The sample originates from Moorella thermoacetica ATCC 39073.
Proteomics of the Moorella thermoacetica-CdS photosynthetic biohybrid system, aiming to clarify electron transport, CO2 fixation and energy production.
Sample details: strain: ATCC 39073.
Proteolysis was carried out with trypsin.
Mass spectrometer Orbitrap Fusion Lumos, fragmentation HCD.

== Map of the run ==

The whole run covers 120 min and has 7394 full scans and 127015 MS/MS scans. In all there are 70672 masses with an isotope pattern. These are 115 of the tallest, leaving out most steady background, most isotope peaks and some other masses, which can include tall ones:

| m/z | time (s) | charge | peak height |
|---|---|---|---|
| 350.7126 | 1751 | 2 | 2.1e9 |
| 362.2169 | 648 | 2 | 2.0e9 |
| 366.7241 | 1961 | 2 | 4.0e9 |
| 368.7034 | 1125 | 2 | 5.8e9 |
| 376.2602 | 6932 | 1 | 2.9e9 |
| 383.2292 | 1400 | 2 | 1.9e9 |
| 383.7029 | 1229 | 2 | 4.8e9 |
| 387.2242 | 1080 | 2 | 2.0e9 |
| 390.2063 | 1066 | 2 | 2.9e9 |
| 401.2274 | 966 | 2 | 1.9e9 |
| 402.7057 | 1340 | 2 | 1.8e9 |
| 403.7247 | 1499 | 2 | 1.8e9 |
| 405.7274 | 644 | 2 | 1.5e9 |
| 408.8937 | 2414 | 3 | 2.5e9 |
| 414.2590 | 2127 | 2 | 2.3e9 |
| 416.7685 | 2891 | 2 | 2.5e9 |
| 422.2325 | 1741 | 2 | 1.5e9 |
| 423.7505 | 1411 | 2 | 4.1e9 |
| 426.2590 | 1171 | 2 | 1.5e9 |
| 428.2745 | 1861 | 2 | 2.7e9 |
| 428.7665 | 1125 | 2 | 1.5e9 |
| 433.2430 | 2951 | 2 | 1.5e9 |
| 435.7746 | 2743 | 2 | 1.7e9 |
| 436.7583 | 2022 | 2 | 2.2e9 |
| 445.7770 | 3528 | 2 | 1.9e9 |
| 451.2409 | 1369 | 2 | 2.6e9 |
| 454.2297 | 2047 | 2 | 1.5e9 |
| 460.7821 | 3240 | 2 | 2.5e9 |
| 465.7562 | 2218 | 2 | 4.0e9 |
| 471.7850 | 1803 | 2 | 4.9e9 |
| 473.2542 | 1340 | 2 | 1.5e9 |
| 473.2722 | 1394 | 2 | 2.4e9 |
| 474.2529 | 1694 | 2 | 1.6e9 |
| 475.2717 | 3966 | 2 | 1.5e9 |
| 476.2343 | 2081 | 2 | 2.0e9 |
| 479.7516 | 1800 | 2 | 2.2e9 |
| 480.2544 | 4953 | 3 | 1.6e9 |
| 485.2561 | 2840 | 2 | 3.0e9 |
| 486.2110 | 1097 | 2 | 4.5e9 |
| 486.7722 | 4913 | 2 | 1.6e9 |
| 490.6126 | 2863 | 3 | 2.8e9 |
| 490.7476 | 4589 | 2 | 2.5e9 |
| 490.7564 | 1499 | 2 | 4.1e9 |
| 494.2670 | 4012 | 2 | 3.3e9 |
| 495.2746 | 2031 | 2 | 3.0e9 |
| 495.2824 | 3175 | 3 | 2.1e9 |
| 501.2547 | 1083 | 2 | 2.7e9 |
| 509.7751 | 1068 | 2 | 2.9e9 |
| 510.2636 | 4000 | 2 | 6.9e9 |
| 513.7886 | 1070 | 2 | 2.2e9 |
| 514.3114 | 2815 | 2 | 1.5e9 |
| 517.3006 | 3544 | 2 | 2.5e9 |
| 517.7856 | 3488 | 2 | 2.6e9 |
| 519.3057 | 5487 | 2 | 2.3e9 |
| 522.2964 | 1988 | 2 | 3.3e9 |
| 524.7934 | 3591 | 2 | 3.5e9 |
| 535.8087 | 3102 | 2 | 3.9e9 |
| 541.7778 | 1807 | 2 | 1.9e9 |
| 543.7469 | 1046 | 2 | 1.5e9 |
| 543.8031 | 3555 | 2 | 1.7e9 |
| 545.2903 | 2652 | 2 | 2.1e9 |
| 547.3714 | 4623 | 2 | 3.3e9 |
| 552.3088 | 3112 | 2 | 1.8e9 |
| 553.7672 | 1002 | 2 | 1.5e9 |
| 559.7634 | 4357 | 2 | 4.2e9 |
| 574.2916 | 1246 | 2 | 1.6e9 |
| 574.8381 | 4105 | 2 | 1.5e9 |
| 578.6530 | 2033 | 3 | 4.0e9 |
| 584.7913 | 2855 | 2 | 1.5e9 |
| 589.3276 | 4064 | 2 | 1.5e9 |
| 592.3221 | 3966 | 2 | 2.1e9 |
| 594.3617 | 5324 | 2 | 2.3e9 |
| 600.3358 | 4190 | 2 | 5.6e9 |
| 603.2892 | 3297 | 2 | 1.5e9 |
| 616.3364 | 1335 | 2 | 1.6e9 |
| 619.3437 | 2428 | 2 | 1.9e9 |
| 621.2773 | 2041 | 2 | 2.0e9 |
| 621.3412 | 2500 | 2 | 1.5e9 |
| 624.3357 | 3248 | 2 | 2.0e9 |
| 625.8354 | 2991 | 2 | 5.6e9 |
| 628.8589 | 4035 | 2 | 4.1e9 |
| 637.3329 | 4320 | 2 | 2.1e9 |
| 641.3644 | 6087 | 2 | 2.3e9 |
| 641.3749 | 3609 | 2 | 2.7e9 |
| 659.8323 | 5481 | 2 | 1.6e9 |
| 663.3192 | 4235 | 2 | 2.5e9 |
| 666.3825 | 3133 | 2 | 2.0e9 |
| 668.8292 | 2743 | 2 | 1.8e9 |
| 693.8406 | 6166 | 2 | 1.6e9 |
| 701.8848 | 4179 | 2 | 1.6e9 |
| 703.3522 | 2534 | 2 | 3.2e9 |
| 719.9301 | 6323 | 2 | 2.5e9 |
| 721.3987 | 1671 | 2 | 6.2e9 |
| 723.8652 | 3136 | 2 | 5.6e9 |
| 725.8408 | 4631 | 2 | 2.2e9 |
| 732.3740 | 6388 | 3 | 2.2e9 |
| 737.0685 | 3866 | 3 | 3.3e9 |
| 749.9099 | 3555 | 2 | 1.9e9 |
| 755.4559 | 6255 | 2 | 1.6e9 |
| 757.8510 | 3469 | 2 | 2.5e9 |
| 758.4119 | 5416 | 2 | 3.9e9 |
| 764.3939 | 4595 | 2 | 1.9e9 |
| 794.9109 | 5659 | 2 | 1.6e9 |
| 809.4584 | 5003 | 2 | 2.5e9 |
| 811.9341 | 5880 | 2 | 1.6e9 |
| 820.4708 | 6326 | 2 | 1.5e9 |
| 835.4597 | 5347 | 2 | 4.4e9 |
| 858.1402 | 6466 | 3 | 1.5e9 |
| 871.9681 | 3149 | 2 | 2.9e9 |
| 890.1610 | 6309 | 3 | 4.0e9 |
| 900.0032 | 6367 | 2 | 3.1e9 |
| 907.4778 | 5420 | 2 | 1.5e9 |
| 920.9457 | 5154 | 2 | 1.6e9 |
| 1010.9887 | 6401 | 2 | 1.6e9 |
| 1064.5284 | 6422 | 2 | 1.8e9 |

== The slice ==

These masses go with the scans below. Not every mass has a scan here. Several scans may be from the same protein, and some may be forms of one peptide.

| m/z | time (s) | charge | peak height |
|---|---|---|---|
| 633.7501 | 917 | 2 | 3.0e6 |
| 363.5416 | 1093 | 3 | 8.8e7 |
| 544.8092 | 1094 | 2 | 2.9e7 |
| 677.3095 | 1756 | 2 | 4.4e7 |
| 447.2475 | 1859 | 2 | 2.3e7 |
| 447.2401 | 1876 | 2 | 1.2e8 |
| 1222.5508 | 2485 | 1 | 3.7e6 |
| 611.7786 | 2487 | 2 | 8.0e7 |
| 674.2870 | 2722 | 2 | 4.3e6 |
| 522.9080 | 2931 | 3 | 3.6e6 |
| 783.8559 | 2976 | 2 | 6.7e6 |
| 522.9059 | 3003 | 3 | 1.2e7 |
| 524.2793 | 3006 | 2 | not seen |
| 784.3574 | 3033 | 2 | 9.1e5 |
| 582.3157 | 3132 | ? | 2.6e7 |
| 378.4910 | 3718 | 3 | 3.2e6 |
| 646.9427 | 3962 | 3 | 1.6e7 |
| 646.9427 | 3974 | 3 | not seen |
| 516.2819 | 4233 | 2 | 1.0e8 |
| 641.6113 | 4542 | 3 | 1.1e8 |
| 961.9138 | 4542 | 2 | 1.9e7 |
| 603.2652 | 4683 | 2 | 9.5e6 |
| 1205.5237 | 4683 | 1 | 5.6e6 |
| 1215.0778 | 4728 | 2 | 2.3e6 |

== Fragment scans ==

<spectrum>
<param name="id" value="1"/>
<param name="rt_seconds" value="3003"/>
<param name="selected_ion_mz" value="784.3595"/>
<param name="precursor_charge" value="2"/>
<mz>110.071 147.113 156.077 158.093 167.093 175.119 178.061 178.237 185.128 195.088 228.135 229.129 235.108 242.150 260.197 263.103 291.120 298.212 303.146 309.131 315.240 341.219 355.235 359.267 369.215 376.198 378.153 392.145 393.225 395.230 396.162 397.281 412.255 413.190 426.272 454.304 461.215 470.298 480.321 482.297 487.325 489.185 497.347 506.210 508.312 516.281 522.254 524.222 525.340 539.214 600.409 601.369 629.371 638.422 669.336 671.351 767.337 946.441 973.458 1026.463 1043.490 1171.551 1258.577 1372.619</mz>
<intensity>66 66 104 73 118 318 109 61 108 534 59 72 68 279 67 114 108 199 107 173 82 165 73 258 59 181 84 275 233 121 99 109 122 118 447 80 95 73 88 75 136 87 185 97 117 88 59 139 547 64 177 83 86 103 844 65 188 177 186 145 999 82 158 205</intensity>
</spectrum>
Ranking:
  GHNSQPPGMWWNR selected as M+1 - 99%
Protein: 4Fe-4S ferredoxin, iron-sulfur binding protein (Moth_1907, Q2RH82)
Ions assigned: 175.119 is y(1), 946.441 is y(7), 1043.490 is y(8), 522.254 is y(8)(2+), 1171.551 is y(9), 1258.577 is y(10), 1372.619 is y(11), 195.088 is b(2), 309.131 is b(3), 396.162 is b(4), 524.222 is b(5), 158.093 is y(1)-NH3, 1026.463 is y(8)-NH3, 291.120 is b(3)-H2O, 378.153 is b(4)-H2O, 506.210 is b(5)-H2O, 167.093 is a(2), 110.071 is imm(H)

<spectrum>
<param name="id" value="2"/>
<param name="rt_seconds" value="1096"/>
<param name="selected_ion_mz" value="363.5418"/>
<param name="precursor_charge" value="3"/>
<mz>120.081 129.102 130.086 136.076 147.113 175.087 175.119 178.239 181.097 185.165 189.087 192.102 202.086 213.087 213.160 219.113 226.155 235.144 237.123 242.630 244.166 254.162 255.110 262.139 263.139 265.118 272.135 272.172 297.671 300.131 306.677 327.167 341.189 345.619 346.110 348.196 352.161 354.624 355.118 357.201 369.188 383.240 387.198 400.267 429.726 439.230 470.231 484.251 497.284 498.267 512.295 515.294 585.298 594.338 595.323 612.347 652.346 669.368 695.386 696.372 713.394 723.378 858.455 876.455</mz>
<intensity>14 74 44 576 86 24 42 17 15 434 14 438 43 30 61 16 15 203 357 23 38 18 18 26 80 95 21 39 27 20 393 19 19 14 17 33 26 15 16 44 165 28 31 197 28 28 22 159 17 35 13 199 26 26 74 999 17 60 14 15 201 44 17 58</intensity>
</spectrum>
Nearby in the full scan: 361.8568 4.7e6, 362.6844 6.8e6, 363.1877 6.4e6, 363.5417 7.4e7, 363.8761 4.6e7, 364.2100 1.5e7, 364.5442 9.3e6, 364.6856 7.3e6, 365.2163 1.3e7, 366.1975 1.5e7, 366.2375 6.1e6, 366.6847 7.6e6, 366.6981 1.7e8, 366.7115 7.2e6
Ranking:
  LVYTPDRPK - 99%
Protein: 4Fe-4S ferredoxin, iron-sulfur binding protein (Moth_1907, Q2RH82)
Ions assigned: 147.113 is y(1), 244.166 is y(2), 400.267 is y(3), 515.294 is y(4), 612.347 is y(5), 306.677 is y(5)(2+), 713.394 is y(6), 357.201 is y(6)(2+), 876.455 is y(7), 213.160 is b(2), 129.102 is y(1)-H2O, 130.086 is y(1)-NH3, 226.155 is y(2)-H2O, 383.240 is y(3)-NH3, 497.284 is y(4)-H2O, 498.267 is y(4)-NH3, 594.338 is y(5)-H2O, 595.323 is y(5)-NH3, 297.671 is y(5)-H2O(2+), 695.386 is y(6)-H2O, 696.372 is y(6)-NH3, 348.196 is y(6)-H2O(2+), 858.455 is y(7)-H2O, 429.726 is y(7)-H2O(2+), 185.165 is a(2), 213.087 is internal PD, 235.144 is internal VY-CO, 237.123 is internal YT-CO, 254.162 is internal RP, 263.139 is internal VY, 265.118 is internal YT, 272.135 is internal DR, 369.188 is internal PDR, 136.076 is imm(Y)

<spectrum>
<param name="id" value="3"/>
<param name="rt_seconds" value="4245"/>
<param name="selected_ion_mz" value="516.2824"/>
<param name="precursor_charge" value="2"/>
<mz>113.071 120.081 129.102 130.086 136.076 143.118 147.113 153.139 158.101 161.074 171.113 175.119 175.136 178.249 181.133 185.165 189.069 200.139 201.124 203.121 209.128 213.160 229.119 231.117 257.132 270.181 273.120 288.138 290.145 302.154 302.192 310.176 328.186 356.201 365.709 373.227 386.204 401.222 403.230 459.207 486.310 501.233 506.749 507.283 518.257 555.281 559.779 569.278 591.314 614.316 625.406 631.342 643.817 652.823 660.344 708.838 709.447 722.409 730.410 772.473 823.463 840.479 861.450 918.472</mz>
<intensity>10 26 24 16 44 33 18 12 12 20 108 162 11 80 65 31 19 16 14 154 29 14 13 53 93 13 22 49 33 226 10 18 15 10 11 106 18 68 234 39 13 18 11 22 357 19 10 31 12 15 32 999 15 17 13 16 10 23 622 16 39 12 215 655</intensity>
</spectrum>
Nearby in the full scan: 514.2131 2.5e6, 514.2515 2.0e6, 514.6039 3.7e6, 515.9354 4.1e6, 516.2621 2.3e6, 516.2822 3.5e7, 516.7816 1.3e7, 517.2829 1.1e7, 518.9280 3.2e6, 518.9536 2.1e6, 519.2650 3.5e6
Ranking:
  LGMVIDLDR - 99%
Protein: 4Fe-4S ferredoxin, iron-sulfur binding protein (Moth_1907, Q2RH82)
Ions assigned: 175.119 is y(1), 290.145 is y(2), 403.230 is y(3), 518.257 is y(4), 631.342 is y(5), 730.410 is y(6), 365.709 is y(6)(2+), 861.450 is y(7), 918.472 is y(8), 171.113 is b(2), 302.154 is b(3), 401.222 is b(4), 273.120 is y(2)-NH3, 386.204 is y(3)-NH3, 501.233 is y(4)-NH3, 614.316 is y(5)-NH3, 143.118 is a(2), 373.227 is a(4), 161.074 is internal GM-CO, 185.165 is internal VI-CO, 189.069 is internal GM, 201.124 is internal ID-CO, 203.121 is internal MV-CO, 213.160 is internal VI, 229.119 is internal ID, 231.117 is internal MV, 288.138 is internal GMV, 328.186 is internal VID

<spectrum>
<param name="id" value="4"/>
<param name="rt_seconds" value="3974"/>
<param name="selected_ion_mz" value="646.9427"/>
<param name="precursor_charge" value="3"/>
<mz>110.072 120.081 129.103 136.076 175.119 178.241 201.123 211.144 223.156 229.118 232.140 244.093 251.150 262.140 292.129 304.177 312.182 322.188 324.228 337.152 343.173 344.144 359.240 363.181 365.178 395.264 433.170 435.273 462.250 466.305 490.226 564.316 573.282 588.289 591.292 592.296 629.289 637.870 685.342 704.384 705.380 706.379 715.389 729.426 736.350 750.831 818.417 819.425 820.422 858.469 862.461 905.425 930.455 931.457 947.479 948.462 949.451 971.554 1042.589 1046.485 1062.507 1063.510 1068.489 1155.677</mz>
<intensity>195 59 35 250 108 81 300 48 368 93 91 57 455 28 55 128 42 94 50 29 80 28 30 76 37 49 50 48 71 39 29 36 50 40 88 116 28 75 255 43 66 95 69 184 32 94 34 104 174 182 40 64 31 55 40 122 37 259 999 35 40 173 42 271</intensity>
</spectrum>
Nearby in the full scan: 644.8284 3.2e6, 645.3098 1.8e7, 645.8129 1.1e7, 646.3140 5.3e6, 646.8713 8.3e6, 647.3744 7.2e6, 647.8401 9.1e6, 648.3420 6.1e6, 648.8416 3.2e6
Ranking:
  AGYM[+15.9949]PGYDYGYPFEHR - 99%
Protein: 4Fe-4S ferredoxin, iron-sulfur binding protein (Moth_1907, Q2RH82)
Ions assigned: 175.119 is y(1), 588.289 is y(4), 685.342 is y(5), 343.173 is y(5)(2+), 905.425 is y(7), 1068.489 is y(8), 750.831 is y(12)(2+), 292.129 is b(3), 110.072 is imm(H), 120.081 is imm(F), 136.076 is imm(Y)

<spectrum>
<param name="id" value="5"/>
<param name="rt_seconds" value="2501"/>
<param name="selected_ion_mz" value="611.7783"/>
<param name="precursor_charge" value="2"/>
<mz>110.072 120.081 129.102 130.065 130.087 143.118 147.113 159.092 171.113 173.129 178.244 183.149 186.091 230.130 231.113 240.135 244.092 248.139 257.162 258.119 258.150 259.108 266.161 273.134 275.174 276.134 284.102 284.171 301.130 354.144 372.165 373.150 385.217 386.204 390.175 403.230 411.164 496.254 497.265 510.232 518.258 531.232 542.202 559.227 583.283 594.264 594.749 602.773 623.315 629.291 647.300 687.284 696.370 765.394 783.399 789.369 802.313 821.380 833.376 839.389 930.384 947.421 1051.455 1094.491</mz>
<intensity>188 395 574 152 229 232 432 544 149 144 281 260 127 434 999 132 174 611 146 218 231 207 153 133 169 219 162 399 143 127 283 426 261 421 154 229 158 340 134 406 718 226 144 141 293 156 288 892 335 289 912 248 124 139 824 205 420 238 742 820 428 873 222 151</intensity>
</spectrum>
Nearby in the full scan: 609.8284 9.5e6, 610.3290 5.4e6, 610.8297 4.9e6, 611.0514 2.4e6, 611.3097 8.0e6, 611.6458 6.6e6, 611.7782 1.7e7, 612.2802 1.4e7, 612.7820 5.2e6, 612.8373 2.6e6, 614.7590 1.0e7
Ranking:
  QFNWEDQQK - 99%
Protein: 4Fe-4S ferredoxin, iron-sulfur binding protein (Moth_1907, Q2RH82)
Ions assigned: 147.113 is y(1), 275.174 is y(2), 403.230 is y(3), 518.258 is y(4), 647.300 is y(5), 833.376 is y(6), 947.421 is y(7), 1094.491 is y(8), 276.134 is b(2), 390.175 is b(3), 129.102 is y(1)-H2O, 130.087 is y(1)-NH3, 257.162 is y(2)-H2O, 385.217 is y(3)-H2O, 386.204 is y(3)-NH3, 629.291 is y(5)-H2O, 259.108 is b(2)-NH3, 372.165 is b(3)-H2O, 373.150 is b(3)-NH3, 559.227 is b(4)-NH3, 687.284 is b(5)-H2O, 802.313 is b(6)-H2O, 930.384 is b(7)-H2O, 248.139 is a(2), 602.773 is p-H2O(2+), 244.092 is internal DQ, 273.134 is internal NW-CO, 301.130 is internal NW, 120.081 is imm(F), 159.092 is imm(W)
Probably mixed in: SEHGVITDPISLSPDHK, charge 3, m/z 611.31; its peaks: 284.171 is y(2), 354.144 is b(3), 411.164 is b(4), 496.254 is y(4), 510.232 is b(5), 583.283 is y(5), 623.315 is b(6), 696.370 is y(6), 783.399 is y(7), 839.389 is b(8)

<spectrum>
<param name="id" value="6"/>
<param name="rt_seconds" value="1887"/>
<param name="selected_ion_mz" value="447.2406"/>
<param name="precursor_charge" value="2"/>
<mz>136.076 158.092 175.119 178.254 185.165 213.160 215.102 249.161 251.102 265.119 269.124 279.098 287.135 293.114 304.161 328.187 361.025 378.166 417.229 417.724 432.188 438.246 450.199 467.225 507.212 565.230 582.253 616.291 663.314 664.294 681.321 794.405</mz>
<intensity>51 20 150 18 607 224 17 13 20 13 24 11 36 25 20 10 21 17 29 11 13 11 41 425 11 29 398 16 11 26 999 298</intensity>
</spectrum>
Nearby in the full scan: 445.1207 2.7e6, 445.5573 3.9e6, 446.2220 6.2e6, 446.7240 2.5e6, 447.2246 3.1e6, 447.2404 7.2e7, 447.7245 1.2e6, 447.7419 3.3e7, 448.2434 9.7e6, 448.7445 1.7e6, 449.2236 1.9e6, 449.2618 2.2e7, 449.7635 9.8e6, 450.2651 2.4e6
Ranking:
  VLVDYER - 99%
Protein: 4Fe-4S ferredoxin, iron-sulfur binding protein (Moth_1907, Q2RH82)
Ions assigned: 175.119 is y(1), 304.161 is y(2), 467.225 is y(3), 582.253 is y(4), 681.321 is y(5), 794.405 is y(6), 213.160 is b(2), 158.092 is y(1)-NH3, 287.135 is y(2)-NH3, 450.199 is y(3)-NH3, 565.230 is y(4)-NH3, 663.314 is y(5)-H2O, 664.294 is y(5)-NH3, 185.165 is a(2), 215.102 is internal VD, 251.102 is internal DY-CO, 265.119 is internal YE-CO, 279.098 is internal DY, 293.114 is internal YE, 328.187 is internal LVD, 378.166 is internal VDY, 507.212 is internal VDYE, 136.076 is imm(Y)

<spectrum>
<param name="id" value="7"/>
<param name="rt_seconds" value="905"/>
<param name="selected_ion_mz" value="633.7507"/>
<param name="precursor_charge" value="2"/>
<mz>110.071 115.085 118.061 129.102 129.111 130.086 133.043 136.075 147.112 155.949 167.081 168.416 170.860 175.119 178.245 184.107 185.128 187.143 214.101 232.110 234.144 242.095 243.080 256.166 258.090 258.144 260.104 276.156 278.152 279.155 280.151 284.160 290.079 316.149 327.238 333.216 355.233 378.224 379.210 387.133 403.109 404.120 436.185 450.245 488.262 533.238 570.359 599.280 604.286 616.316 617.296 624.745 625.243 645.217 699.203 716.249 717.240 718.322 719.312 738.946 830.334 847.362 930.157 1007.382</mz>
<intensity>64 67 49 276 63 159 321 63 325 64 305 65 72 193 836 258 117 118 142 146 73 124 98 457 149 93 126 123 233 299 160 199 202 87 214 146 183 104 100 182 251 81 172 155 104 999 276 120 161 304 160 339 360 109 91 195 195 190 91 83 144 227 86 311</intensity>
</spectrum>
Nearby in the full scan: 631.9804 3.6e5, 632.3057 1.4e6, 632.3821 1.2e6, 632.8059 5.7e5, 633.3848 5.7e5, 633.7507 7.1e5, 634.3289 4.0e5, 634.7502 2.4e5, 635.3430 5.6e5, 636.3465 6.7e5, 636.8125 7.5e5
Ranking:
  QMC[+57.0215]ENAPC[+57.0215]EK - 99%
Protein: 4Fe-4S ferredoxin, iron-sulfur binding protein (Moth_1907, Q2RH82)
Ions assigned: 147.112 is y(1), 276.156 is y(2), 436.185 is y(3), 533.238 is y(4), 604.286 is y(5), 718.322 is y(6), 847.362 is y(7), 1007.382 is y(8), 260.104 is b(2), 129.102 is y(1)-H2O, 130.086 is y(1)-NH3, 258.144 is y(2)-H2O, 830.334 is y(7)-NH3, 242.095 is b(2)-H2O, 243.080 is b(2)-NH3, 403.109 is b(3)-NH3, 645.217 is b(5)-H2O, 716.249 is b(6)-H2O, 717.240 is b(6)-NH3, 232.110 is a(2), 624.745 is p-H2O(2+), 625.243 is p-NH3(2+), 387.133 is internal PC[+57.0215]E, 404.120 is internal C[+57.0215]EN, 133.043 is imm(C(cam))

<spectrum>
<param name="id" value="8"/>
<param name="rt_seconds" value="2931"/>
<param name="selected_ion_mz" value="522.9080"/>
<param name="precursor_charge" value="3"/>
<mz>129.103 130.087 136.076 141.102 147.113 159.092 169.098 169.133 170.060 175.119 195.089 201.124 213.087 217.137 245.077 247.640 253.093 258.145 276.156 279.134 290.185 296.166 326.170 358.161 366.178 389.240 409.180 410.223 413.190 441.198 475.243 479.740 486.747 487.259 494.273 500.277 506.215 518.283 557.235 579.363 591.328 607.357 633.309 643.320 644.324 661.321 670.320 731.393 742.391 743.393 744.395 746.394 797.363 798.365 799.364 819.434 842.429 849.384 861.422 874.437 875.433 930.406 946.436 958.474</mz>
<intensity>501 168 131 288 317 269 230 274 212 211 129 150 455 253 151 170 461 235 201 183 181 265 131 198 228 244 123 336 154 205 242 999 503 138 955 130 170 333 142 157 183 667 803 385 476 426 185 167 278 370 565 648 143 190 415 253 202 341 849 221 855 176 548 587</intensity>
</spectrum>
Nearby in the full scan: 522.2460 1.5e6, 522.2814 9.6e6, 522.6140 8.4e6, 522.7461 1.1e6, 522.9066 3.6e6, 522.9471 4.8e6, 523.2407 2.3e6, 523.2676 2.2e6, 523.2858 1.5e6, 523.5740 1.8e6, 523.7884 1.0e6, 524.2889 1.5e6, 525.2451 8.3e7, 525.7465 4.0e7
Ranking:
  GHNSQPPGMWWNR - 90%
Protein: 4Fe-4S ferredoxin, iron-sulfur binding protein (Moth_1907, Q2RH82)
Ions assigned: 175.119 is y(1), 475.243 is y(3), 661.321 is y(4), 849.384 is y(6), 946.436 is y(7), 195.089 is b(2), 506.215 is b(5)-H2O, 159.092 is imm(W)
Probably mixed in: LKHDIPDLDELEK, charge 3, m/z 522.28; its peaks: 147.113 is y(1), 276.156 is y(2), 389.240 is y(3), 494.273 is b(4), 518.283 is y(4), 607.357 is b(5), 633.309 is y(5), 746.394 is y(6), 819.434 is b(7), 861.422 is y(7), 958.474 is y(8)

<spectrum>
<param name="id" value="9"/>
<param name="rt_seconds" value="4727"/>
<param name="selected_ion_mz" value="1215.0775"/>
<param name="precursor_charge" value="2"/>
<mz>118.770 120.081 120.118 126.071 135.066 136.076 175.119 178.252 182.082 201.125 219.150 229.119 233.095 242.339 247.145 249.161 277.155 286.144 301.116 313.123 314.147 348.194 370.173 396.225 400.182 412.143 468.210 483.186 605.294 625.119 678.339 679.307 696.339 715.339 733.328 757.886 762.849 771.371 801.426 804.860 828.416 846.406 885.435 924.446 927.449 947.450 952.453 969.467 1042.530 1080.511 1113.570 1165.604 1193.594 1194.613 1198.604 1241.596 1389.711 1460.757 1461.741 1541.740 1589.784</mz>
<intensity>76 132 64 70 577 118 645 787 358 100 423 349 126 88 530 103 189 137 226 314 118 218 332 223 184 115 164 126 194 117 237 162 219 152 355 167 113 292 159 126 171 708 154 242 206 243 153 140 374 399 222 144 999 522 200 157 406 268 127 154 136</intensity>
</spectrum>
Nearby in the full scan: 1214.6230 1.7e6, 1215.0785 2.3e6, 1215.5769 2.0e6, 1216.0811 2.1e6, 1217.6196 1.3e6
Ranking:
  VFTPGSPEHQLPVAQNGEVEMY - 90%
Protein: 4Fe-4S ferredoxin, iron-sulfur binding protein (Moth_1907, Q2RH82)
Ions assigned: 182.082 is y(1), 313.123 is y(2), 247.145 is b(2), 348.194 is b(3), 952.453 is b(9), 1080.511 is b(10), 1193.594 is b(11), 1389.711 is b(13), 1460.757 is b(14), 219.150 is a(2), 1165.604 is a(11), 301.116 is internal NGE, 314.147 is internal AQN, 396.225 is internal PVAQ, 400.182 is internal NGEV, 468.210 is internal PGSPE, 120.081 is imm(F), 136.076 is imm(Y)

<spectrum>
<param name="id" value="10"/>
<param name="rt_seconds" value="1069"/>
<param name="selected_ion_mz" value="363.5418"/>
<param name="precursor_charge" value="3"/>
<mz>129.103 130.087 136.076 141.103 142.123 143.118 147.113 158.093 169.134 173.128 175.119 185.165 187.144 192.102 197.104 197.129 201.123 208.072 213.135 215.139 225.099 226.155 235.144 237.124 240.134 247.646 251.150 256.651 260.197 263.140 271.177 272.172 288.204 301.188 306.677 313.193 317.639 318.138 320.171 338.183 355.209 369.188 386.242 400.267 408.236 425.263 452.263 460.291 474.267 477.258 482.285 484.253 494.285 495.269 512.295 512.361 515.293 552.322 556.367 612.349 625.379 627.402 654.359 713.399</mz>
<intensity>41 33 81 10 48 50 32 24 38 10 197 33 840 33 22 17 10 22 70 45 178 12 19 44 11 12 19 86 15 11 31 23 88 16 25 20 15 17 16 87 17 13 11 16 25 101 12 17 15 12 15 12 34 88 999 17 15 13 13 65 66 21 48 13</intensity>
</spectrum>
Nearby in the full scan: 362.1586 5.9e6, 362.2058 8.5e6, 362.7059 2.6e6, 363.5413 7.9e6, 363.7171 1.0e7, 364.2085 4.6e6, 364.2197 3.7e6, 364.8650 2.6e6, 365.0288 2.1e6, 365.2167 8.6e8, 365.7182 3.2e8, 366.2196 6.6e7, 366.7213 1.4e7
Same precursor as scan 2 and at about the same time. The peaks in common include that scan's y(1), y(3), y(4), y(5), y(5)(2+) and y(6).
Ranking:
  LVYTPDRPK - 90%
Protein: 4Fe-4S ferredoxin, iron-sulfur binding protein (Moth_1907, Q2RH82)
Ions assigned: 147.113 is y(1), 400.267 is y(3), 515.293 is y(4), 612.349 is y(5), 306.677 is y(5)(2+), 713.399 is y(6), 129.103 is y(1)-H2O, 130.087 is y(1)-NH3, 226.155 is y(2)-H2O, 185.165 is a(2), 136.076 is imm(Y)

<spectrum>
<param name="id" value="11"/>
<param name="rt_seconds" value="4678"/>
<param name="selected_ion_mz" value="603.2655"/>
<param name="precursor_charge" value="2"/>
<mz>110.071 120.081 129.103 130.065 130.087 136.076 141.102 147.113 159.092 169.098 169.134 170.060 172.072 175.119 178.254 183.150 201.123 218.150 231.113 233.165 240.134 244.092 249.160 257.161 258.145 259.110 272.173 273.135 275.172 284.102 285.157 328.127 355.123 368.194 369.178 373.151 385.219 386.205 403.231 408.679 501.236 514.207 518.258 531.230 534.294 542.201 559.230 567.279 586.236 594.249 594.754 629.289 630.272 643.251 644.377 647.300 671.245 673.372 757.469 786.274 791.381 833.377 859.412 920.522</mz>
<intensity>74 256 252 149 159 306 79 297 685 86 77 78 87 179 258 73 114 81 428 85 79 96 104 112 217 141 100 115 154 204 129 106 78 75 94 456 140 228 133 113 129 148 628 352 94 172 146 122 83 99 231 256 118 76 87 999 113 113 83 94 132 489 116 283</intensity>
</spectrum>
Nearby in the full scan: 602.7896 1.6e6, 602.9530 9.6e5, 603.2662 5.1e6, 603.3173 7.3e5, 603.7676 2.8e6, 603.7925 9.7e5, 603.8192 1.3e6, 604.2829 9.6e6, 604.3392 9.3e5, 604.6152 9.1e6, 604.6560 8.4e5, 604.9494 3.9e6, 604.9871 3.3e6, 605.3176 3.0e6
Relative to scan 5, the neutral mass is about 17.03 Da lighter. The peaks in common include scan 5's y(1), y(2), y(3), y(4), y(5) and y(6). Moved by the same mass: that scan's b(2) to 259.110, b(3) to 373.151.
Ranking:
  [-17.0265]-QFNWEDQQK - 99%
Protein: 4Fe-4S ferredoxin, iron-sulfur binding protein (Moth_1907, Q2RH82)
Ions assigned: 147.113 is y(1), 275.172 is y(2), 403.231 is y(3), 518.258 is y(4), 647.300 is y(5), 833.377 is y(6), 259.110 is b(2), 373.151 is b(3), 559.230 is b(4), 129.103 is y(1)-H2O, 130.087 is y(1)-NH3, 257.161 is y(2)-H2O, 258.145 is y(2)-NH3, 385.219 is y(3)-H2O, 386.205 is y(3)-NH3, 501.236 is y(4)-NH3, 629.289 is y(5)-H2O, 630.272 is y(5)-NH3, 408.679 is y(6)-NH3(2+), 542.201 is b(4)-NH3, 671.245 is b(5)-NH3, 786.274 is b(6)-NH3, 231.113 is a(2), 594.754 is p-NH3(2+), 244.092 is internal DQ, 120.081 is imm(F), 159.092 is imm(W)

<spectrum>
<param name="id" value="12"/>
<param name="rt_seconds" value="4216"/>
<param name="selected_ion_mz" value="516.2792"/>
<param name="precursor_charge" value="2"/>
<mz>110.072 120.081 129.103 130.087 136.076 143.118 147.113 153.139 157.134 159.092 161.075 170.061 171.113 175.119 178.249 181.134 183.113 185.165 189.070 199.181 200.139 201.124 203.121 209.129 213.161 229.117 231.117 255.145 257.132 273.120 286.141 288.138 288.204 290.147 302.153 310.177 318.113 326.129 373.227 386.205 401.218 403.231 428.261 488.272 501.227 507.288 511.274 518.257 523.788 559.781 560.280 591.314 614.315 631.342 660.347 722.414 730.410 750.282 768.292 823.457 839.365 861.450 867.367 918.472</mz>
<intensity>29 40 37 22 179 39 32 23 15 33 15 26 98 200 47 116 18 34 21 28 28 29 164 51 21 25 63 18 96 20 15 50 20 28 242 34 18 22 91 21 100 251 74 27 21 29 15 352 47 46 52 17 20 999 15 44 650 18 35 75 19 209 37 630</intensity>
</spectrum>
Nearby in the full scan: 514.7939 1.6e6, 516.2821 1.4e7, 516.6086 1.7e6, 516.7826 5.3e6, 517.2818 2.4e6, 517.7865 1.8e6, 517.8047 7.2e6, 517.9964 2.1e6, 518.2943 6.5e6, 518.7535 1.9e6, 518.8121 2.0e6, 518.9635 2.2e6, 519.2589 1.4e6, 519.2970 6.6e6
Same precursor as scan 3 and at about the same time. Recurring here: that scan's y(1), y(2), y(3), y(4), y(5), y(6), y(7) and y(8).
Ranking:
  LGMVIDLDR - 90%
Protein: 4Fe-4S ferredoxin, iron-sulfur binding protein (Moth_1907, Q2RH82)
Ions assigned: 175.119 is y(1), 290.147 is y(2), 403.231 is y(3), 518.257 is y(4), 631.342 is y(5), 730.410 is y(6), 861.450 is y(7), 918.472 is y(8), 171.113 is b(2), 302.153 is b(3), 401.218 is b(4), 273.120 is y(2)-NH3, 386.205 is y(3)-NH3, 501.227 is y(4)-NH3, 614.315 is y(5)-NH3, 143.118 is a(2), 373.227 is a(4), 161.075 is internal GM-CO, 185.165 is internal VI-CO, 189.070 is internal GM, 201.124 is internal ID-CO, 203.121 is internal MV-CO, 213.161 is internal VI, 229.117 is internal ID, 231.117 is internal MV, 288.138 is internal GMV

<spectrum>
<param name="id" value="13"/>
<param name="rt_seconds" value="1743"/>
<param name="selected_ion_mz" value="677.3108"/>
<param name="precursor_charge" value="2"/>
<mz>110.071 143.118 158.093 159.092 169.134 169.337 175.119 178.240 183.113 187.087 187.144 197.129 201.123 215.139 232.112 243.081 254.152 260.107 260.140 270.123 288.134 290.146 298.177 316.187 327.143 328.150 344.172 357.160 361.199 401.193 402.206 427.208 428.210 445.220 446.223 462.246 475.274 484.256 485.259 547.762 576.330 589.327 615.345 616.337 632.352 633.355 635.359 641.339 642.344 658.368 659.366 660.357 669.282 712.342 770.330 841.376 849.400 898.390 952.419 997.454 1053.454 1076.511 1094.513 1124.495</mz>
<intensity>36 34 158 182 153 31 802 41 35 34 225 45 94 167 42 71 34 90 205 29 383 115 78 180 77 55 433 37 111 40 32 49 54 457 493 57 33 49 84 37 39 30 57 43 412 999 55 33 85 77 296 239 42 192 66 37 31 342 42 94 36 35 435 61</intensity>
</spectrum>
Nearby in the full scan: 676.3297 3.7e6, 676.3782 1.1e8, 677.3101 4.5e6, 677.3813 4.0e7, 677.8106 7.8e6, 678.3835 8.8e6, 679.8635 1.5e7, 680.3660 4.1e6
Ranking:
  VC[+57.0215]PVGATYTDDR - 99%
Protein: 4Fe-4S ferredoxin, iron-sulfur binding protein (Moth_1907, Q2RH82)
Ions assigned: 175.119 is y(1), 290.146 is y(2), 669.282 is y(5), 770.330 is y(6), 841.376 is y(7), 898.390 is y(8), 997.454 is y(9), 1094.513 is y(10), 547.762 is y(10)(2+), 260.107 is b(2), 357.160 is b(3), 158.093 is y(1)-NH3, 1076.511 is y(10)-H2O, 232.112 is a(2), 254.152 is internal PVG

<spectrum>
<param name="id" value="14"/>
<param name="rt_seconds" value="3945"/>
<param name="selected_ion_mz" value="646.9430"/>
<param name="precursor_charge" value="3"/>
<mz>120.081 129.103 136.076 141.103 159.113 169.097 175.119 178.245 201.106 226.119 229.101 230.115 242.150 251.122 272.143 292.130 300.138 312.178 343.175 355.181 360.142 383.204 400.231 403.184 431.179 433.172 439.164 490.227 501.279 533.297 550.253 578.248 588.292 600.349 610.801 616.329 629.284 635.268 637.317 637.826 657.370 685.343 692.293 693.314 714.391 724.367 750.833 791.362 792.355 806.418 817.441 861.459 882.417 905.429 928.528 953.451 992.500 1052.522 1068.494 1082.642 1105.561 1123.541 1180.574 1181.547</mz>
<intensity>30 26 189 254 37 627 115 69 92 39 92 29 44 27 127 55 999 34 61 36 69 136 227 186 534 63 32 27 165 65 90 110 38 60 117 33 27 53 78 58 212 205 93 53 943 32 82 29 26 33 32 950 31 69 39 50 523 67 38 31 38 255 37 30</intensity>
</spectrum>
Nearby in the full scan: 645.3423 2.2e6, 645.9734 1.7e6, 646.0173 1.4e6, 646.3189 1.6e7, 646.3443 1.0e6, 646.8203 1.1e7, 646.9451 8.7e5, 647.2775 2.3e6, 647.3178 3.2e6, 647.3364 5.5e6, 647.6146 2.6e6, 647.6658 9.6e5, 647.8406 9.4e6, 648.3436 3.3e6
The same precursor as scan 4 and at about the same time. Recurring here: scan 4's b(3), y(1), y(4), y(5), y(5)(2+), y(7), y(8) and y(12)(2+).
Ranking:
  AGYM[+15.9949]PGYDYGYPFEHR - 90%
Protein: 4Fe-4S ferredoxin, iron-sulfur binding protein (Moth_1907, Q2RH82)
Ions assigned: 175.119 is y(1), 312.178 is y(2), 588.292 is y(4), 685.343 is y(5), 343.175 is y(5)(2+), 905.429 is y(7), 1068.494 is y(8), 750.833 is y(12)(2+), 292.130 is b(3), 439.164 is b(4), 120.081 is imm(F), 136.076 is imm(Y)
Probably mixed in: LQVAGMENLYR, charge 2, m/z 647.34; its peaks: 242.150 is b(2), 882.417 is y(7), 953.451 is y(8), 1052.522 is y(9), 1180.574 is y(10)

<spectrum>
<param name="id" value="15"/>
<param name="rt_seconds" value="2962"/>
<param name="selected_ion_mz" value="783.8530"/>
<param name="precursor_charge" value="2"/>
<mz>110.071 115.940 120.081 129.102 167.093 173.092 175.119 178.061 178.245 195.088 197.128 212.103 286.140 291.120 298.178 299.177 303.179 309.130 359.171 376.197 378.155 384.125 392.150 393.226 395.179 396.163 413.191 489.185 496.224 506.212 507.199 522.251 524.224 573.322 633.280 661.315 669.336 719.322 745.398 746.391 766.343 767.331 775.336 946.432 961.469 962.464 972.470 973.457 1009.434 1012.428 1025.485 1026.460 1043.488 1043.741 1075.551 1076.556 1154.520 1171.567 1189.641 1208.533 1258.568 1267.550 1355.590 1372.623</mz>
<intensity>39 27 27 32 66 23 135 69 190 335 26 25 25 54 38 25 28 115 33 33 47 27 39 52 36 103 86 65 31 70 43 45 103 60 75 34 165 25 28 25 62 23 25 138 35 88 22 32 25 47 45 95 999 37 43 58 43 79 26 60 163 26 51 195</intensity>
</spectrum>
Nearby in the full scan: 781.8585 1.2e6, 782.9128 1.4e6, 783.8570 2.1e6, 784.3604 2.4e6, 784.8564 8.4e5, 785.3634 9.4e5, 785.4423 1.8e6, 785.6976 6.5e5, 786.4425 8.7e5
Same neutral mass as scan 8, in a different charge state. Recurring here: that scan's b(2), y(1), y(4) and y(7).
Ranking:
  GHNSQPPGMWWNR - 99%
Protein: 4Fe-4S ferredoxin, iron-sulfur binding protein (Moth_1907, Q2RH82)
Ions assigned: 175.119 is y(1), 661.315 is y(4), 946.432 is y(7), 1043.488 is y(8), 522.251 is y(8)(2+), 1171.567 is y(9), 1258.568 is y(10), 1372.623 is y(11), 195.088 is b(2), 309.130 is b(3), 396.163 is b(4), 524.224 is b(5), 775.336 is b(8), 1026.460 is y(8)-NH3, 1154.520 is y(9)-NH3, 1355.590 is y(11)-NH3, 291.120 is b(3)-H2O, 378.155 is b(4)-H2O, 506.212 is b(5)-H2O, 507.199 is b(5)-NH3, 167.093 is a(2), 496.224 is a(5), 110.071 is imm(H)

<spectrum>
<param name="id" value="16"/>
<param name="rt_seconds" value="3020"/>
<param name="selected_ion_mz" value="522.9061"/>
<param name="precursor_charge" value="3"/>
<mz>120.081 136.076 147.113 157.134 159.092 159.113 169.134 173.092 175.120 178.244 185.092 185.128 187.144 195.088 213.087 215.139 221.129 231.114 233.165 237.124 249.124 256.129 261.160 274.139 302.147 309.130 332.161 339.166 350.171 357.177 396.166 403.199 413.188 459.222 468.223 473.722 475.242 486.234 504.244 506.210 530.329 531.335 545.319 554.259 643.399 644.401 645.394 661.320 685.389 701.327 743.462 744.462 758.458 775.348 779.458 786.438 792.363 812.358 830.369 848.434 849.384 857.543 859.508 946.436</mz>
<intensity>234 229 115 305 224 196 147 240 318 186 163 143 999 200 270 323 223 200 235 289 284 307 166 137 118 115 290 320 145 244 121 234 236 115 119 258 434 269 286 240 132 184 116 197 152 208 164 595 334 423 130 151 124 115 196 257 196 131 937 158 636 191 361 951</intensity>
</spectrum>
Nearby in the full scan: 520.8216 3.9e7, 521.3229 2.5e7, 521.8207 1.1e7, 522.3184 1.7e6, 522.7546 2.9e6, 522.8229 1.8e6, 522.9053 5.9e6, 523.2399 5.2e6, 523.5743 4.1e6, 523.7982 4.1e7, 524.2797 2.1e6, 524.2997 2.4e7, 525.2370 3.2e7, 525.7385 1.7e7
The same neutral mass as scan 15, in a different charge state. Shared peaks include scan 15's b(2), b(3), b(4), b(8), y(1), y(4) and y(7).
Ranking:
  GHNSQPPGMWWNR - 99%
Protein: 4Fe-4S ferredoxin, iron-sulfur binding protein (Moth_1907, Q2RH82)
Ions assigned: 175.120 is y(1), 475.242 is y(3), 661.320 is y(4), 792.363 is y(5), 849.384 is y(6), 946.436 is y(7), 473.722 is y(7)(2+), 195.088 is b(2), 309.130 is b(3), 396.166 is b(4), 775.348 is b(8), 506.210 is b(5)-H2O, 159.092 is imm(W)

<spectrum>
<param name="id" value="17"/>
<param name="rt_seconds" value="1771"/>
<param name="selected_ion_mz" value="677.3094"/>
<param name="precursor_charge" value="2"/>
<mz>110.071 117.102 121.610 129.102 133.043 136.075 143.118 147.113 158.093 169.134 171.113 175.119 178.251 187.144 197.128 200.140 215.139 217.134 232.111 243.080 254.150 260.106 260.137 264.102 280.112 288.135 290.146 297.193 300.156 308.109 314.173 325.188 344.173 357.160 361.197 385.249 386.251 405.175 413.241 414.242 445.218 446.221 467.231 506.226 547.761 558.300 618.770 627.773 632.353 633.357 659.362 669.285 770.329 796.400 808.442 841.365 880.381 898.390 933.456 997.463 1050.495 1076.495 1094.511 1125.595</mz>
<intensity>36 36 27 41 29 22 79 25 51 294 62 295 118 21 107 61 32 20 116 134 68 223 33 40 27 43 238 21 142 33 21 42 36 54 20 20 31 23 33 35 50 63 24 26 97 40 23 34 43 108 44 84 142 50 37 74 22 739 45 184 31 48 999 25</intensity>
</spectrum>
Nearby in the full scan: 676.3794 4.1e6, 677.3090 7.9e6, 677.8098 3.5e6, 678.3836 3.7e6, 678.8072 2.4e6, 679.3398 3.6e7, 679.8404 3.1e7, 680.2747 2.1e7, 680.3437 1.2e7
The same precursor as scan 13 and at about the same time. The peaks in common include scan 13's y(2), y(5), y(6), y(7), y(8), y(9), y(10) and y(10)(2+).
Ranking:
  VC[+57.0215]PVGATYTDDR - 99%
Protein: 4Fe-4S ferredoxin, iron-sulfur binding protein (Moth_1907, Q2RH82)
Ions assigned: 175.119 is y(1), 290.146 is y(2), 405.175 is y(3), 506.226 is y(4), 669.285 is y(5), 770.329 is y(6), 841.365 is y(7), 898.390 is y(8), 997.463 is y(9), 1094.511 is y(10), 547.761 is y(10)(2+), 627.773 is y(11)(2+), 260.106 is b(2), 357.160 is b(3), 158.093 is y(1)-NH3, 880.381 is y(8)-H2O, 1076.495 is y(10)-H2O, 618.770 is y(11)-H2O(2+), 232.111 is a(2), 169.134 is internal PV-CO, 197.128 is internal PV, 254.150 is internal PVG, 325.188 is internal PVGA, 133.043 is imm(C(cam)), 136.075 is imm(Y)

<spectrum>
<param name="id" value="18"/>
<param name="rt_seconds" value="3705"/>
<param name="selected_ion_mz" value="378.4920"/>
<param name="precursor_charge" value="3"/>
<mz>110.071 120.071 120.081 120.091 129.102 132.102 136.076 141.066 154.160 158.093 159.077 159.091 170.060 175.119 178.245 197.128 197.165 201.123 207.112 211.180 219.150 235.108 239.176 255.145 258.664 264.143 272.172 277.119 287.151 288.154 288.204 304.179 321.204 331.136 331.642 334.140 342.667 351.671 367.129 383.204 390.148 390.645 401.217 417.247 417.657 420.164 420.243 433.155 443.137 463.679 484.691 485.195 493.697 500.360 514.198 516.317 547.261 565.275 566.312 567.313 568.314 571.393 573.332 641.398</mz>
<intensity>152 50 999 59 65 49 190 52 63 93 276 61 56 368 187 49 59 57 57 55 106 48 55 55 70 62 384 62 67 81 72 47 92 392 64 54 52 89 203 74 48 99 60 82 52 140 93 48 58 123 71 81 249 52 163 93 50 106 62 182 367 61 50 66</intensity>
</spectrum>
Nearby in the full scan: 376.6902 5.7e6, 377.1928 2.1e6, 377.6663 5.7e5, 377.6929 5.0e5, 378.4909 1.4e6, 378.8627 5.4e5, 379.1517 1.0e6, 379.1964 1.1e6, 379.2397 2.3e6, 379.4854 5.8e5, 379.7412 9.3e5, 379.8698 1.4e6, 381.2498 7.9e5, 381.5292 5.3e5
Ranking:
  FFGDLDEPR plus a calcium ion in place of two protons (+37.947 Da), site not determined - 90%
Protein: 4Fe-4S ferredoxin, iron-sulfur binding protein (Moth_1907, Q2RH82)
Ions assigned: 175.119 is y(1), 272.172 is y(2), 401.217 is y(3), 334.140 is y(5)(2+), 420.164 is y(7)(2+), 493.697 is y(8)(2+), 158.093 is y(1)-NH3, 255.145 is y(2)-NH3, 383.204 is y(3)-H2O, 484.691 is y(8)-H2O(2+), 120.081 is imm(F), 485.195 is y(8)-H2O(2+) M+1

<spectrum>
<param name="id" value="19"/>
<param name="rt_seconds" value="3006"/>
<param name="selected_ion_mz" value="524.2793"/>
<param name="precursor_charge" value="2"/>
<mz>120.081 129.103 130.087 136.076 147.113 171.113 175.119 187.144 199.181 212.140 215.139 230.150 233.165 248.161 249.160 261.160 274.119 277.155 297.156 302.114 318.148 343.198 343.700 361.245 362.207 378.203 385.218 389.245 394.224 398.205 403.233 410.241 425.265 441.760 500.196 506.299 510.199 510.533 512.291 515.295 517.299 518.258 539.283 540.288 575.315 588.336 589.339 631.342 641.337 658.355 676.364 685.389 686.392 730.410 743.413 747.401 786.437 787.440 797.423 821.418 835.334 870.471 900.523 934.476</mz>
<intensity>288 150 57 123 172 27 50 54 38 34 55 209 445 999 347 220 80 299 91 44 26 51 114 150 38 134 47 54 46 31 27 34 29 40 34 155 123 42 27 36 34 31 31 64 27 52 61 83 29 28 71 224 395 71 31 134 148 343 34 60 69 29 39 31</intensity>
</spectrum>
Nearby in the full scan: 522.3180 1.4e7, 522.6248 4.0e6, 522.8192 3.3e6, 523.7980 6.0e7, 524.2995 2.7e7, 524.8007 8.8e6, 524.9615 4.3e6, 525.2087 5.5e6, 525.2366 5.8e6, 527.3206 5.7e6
Against scan 3, the neutral mass is about 15.99 Da heavier. Recurring here: scan 3's b(2), y(1), y(3), y(4), y(5) and y(6). Moved by the same mass: scan 3's b(3) to 318.148, y(8) to 934.476.
Ranking:
  LGM[+15.9949]VIDLDR - 90%
Protein: 4Fe-4S ferredoxin, iron-sulfur binding protein (Moth_1907, Q2RH82)
Ions assigned: 175.119 is y(1), 403.233 is y(3), 518.258 is y(4), 631.342 is y(5), 730.410 is y(6), 934.476 is y(8), 171.113 is b(2), 318.148 is b(3), 385.218 is y(3)-H2O, 870.471 is y(8)-CH4SO, 512.291 is b(5)-H2O
Probably mixed in: FLTPAQLEK, charge 2, m/z 523.80; its peaks: 147.113 is y(1), 261.160 is b(2), 362.207 is b(3), 517.299 is y(4), 588.336 is y(5), 658.355 is b(6), 685.389 is y(6), 786.437 is y(7)

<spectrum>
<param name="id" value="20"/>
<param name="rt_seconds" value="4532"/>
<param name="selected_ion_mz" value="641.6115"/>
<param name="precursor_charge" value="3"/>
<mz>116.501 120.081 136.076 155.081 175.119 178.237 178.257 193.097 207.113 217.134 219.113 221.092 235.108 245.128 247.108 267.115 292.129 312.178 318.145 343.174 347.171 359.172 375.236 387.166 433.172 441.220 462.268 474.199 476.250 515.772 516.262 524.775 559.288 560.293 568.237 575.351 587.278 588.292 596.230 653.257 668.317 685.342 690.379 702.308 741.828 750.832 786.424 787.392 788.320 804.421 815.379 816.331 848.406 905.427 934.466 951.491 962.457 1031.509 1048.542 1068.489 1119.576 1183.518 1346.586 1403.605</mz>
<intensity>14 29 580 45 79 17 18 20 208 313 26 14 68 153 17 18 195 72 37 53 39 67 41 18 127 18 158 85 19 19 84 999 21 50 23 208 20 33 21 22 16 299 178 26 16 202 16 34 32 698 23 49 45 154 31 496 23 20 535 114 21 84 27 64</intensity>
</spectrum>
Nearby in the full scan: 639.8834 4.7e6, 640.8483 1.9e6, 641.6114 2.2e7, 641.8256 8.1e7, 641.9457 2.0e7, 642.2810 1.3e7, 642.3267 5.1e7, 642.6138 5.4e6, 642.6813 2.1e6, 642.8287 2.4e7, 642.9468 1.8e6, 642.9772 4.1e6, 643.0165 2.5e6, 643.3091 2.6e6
Relative to scan 4, this peptide measures about 15.99 Da lighter. Shared peaks include scan 4's b(3), y(1), y(4), y(5), y(5)(2+), y(7), y(8) and y(12)(2+).
Ranking:
  AGYMPGYDYGYPFEHR - 99%
Protein: 4Fe-4S ferredoxin, iron-sulfur binding protein (Moth_1907, Q2RH82)
Ions assigned: 175.119 is y(1), 312.178 is y(2), 441.220 is y(3), 588.292 is y(4), 685.342 is y(5), 343.174 is y(5)(2+), 848.406 is y(6), 905.427 is y(7), 1068.489 is y(8), 1183.518 is y(9), 1346.586 is y(10), 1403.605 is y(11), 702.308 is y(11)(2+), 750.832 is y(12)(2+), 292.129 is b(3), 668.317 is y(5)-NH3, 741.828 is y(12)-H2O(2+), 318.145 is internal PGY, 433.172 is internal PGYD, 653.257 is internal PGYDYG, 120.081 is imm(F), 136.076 is imm(Y)
Probably mixed in: YAPFNDLSSLR, charge 2, m/z 641.83; its peaks: 235.108 is b(2), 375.236 is y(3), 462.268 is y(4), 575.351 is y(5), 690.379 is y(6), 804.421 is y(7), 951.491 is y(8), 1048.542 is y(9), 1119.576 is y(10)

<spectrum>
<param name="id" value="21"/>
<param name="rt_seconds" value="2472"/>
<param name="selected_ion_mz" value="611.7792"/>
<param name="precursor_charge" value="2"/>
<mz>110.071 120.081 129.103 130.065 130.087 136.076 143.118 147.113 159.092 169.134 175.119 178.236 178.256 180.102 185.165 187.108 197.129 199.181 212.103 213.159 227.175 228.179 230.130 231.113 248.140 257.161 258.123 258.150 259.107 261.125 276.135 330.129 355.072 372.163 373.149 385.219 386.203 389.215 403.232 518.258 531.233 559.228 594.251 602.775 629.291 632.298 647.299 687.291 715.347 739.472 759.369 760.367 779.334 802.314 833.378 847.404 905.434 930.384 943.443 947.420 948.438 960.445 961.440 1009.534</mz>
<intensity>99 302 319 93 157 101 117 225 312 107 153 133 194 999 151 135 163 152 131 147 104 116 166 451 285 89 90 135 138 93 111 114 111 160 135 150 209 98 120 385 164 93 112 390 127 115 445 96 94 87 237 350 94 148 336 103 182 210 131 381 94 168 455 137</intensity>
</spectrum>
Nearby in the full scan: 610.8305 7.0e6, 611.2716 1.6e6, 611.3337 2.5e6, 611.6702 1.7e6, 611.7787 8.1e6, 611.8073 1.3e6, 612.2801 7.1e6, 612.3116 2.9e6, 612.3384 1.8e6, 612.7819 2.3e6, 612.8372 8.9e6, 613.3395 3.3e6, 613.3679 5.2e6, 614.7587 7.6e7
Same precursor as scan 5 and at about the same time. Shared peaks include that scan's b(2), y(1), y(3), y(4), y(5), y(6) and y(7).
Ranking:
  QFNWEDQQK - 99%
Protein: 4Fe-4S ferredoxin, iron-sulfur binding protein (Moth_1907, Q2RH82)
Ions assigned: 147.113 is y(1), 403.232 is y(3), 518.258 is y(4), 647.299 is y(5), 833.378 is y(6), 947.420 is y(7), 276.135 is b(2), 129.103 is y(1)-H2O, 130.087 is y(1)-NH3, 257.161 is y(2)-H2O, 385.219 is y(3)-H2O, 386.203 is y(3)-NH3, 629.291 is y(5)-H2O, 258.123 is b(2)-H2O, 259.107 is b(2)-NH3, 372.163 is b(3)-H2O, 373.149 is b(3)-NH3, 559.228 is b(4)-NH3, 687.291 is b(5)-H2O, 802.314 is b(6)-H2O, 930.384 is b(7)-H2O, 248.140 is a(2), 602.775 is p-H2O(2+), 120.081 is imm(F), 159.092 is imm(W)

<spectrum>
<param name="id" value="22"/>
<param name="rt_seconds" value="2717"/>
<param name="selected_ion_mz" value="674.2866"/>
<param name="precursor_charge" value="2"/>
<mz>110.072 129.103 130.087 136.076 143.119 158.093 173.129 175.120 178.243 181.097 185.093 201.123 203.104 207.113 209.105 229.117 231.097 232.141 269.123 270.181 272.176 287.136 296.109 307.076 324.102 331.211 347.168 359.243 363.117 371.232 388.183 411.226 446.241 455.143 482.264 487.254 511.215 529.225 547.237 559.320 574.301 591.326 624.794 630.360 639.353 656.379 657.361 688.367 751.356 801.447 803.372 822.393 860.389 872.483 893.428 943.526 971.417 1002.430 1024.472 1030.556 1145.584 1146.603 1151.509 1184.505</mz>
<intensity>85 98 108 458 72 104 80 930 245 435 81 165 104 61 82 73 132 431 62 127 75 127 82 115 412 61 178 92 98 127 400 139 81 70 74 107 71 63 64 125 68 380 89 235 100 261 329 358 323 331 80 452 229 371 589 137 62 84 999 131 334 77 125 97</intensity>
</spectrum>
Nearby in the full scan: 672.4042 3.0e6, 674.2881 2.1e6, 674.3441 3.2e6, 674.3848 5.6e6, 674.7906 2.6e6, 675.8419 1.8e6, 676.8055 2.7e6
Ranking:
  YC[+57.0215]MAAC[+57.0215]PYGVR - 99%
Protein: 4Fe-4S ferredoxin, iron-sulfur binding protein (Moth_1907, Q2RH82)
Ions assigned: 175.120 is y(1), 331.211 is y(3), 591.326 is y(5), 751.356 is y(6), 822.393 is y(7), 893.428 is y(8), 1024.472 is y(9), 1184.505 is y(10), 324.102 is b(2), 455.143 is b(3), 158.093 is y(1)-NH3, 574.301 is y(5)-NH3, 296.109 is a(2), 363.117 is internal C[+57.0215]MA, 136.076 is imm(Y)

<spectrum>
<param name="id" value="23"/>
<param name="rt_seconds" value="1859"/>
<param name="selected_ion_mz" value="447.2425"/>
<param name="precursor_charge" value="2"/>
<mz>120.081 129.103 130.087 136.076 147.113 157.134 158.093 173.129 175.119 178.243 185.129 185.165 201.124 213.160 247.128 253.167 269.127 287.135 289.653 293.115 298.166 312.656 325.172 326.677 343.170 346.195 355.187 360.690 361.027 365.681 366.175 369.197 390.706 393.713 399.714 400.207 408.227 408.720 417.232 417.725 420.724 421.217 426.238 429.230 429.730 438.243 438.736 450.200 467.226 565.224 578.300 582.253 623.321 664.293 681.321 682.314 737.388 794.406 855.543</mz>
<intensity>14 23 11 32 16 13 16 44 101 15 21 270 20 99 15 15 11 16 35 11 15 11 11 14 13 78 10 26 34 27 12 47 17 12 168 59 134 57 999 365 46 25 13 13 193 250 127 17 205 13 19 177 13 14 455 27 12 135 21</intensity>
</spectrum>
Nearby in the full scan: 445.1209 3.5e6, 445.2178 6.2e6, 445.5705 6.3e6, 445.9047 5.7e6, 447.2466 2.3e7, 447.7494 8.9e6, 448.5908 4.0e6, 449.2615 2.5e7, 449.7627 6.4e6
Same precursor as scan 6 and at about the same time. Shared peaks include that scan's b(2), y(1), y(3), y(4), y(5) and y(6).
Ranking:
  VLVDYER - 99%
Protein: 4Fe-4S ferredoxin, iron-sulfur binding protein (Moth_1907, Q2RH82)
Ions assigned: 175.119 is y(1), 467.226 is y(3), 582.253 is y(4), 681.321 is y(5), 794.406 is y(6), 213.160 is b(2), 158.093 is y(1)-NH3, 287.135 is y(2)-NH3, 450.200 is y(3)-NH3, 565.224 is y(4)-NH3, 664.293 is y(5)-NH3, 185.165 is a(2), 136.076 is imm(Y)

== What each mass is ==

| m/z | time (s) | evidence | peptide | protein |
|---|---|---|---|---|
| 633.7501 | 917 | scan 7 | QMC[+57.0215]ENAPC[+57.0215]EK | 4Fe-4S ferredoxin, iron-sulfur binding protein (Q2RH82) |
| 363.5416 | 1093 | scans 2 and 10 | LVYTPDRPK | 4Fe-4S ferredoxin, iron-sulfur binding protein (Q2RH82) |
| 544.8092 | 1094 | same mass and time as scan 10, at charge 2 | LVYTPDRPK | 4Fe-4S ferredoxin, iron-sulfur binding protein (Q2RH82) |
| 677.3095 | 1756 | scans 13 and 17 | VC[+57.0215]PVGATYTDDR | 4Fe-4S ferredoxin, iron-sulfur binding protein (Q2RH82) |
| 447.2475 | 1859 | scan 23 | VLVDYER | 4Fe-4S ferredoxin, iron-sulfur binding protein (Q2RH82) |
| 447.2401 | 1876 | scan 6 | VLVDYER | 4Fe-4S ferredoxin, iron-sulfur binding protein (Q2RH82) |
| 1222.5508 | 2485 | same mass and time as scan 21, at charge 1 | QFNWEDQQK | 4Fe-4S ferredoxin, iron-sulfur binding protein (Q2RH82) |
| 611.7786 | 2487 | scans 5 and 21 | QFNWEDQQK | 4Fe-4S ferredoxin, iron-sulfur binding protein (Q2RH82) |
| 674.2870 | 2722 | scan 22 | YC[+57.0215]MAAC[+57.0215]PYGVR | 4Fe-4S ferredoxin, iron-sulfur binding protein (Q2RH82) |
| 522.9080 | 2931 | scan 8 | GHNSQPPGMWWNR | 4Fe-4S ferredoxin, iron-sulfur binding protein (Q2RH82) |
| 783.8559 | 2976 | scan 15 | GHNSQPPGMWWNR | 4Fe-4S ferredoxin, iron-sulfur binding protein (Q2RH82) |
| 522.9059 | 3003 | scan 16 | GHNSQPPGMWWNR | 4Fe-4S ferredoxin, iron-sulfur binding protein (Q2RH82) |
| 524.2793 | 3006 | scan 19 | LGM[+15.9949]VIDLDR | 4Fe-4S ferredoxin, iron-sulfur binding protein (Q2RH82) |
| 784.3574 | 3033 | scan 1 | GHNSQPPGMWWNR selected as M+1 | 4Fe-4S ferredoxin, iron-sulfur binding protein (Q2RH82) |
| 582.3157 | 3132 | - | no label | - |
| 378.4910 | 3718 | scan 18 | FFGDLDEPR + a calcium ion in place of two protons (+37.947 Da) (site open) | 4Fe-4S ferredoxin, iron-sulfur binding protein (Q2RH82) |
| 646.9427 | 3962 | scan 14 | AGYM[+15.9949]PGYDYGYPFEHR | 4Fe-4S ferredoxin, iron-sulfur binding protein (Q2RH82) |
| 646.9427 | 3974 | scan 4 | AGYM[+15.9949]PGYDYGYPFEHR | 4Fe-4S ferredoxin, iron-sulfur binding protein (Q2RH82) |
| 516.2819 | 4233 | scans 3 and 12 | LGMVIDLDR | 4Fe-4S ferredoxin, iron-sulfur binding protein (Q2RH82) |
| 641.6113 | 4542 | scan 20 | AGYMPGYDYGYPFEHR | 4Fe-4S ferredoxin, iron-sulfur binding protein (Q2RH82) |
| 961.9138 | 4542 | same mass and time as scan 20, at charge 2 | AGYMPGYDYGYPFEHR | 4Fe-4S ferredoxin, iron-sulfur binding protein (Q2RH82) |
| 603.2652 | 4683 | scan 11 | [-17.0265]-QFNWEDQQK | 4Fe-4S ferredoxin, iron-sulfur binding protein (Q2RH82) |
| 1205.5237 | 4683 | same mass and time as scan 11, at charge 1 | [-17.0265]-QFNWEDQQK | 4Fe-4S ferredoxin, iron-sulfur binding protein (Q2RH82) |
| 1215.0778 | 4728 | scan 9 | VFTPGSPEHQLPVAQNGEVEMY | 4Fe-4S ferredoxin, iron-sulfur binding protein (Q2RH82) |

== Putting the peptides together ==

- Scans 1, 2, 3, 4, 5, 6, 7, 8, 9, 10, 11, 12, 13, 14, 15, 16, 17, 18, 19, 20, 21, 22 and 23: 11 peptides of 4Fe-4S ferredoxin, iron-sulfur binding protein (Moth_1907, Q2RH82). These scans cover residues 3-11, 24-58, 65-86, 89-95, 101-120, 125-140, 146-154 and 185-193 of its 228 residues.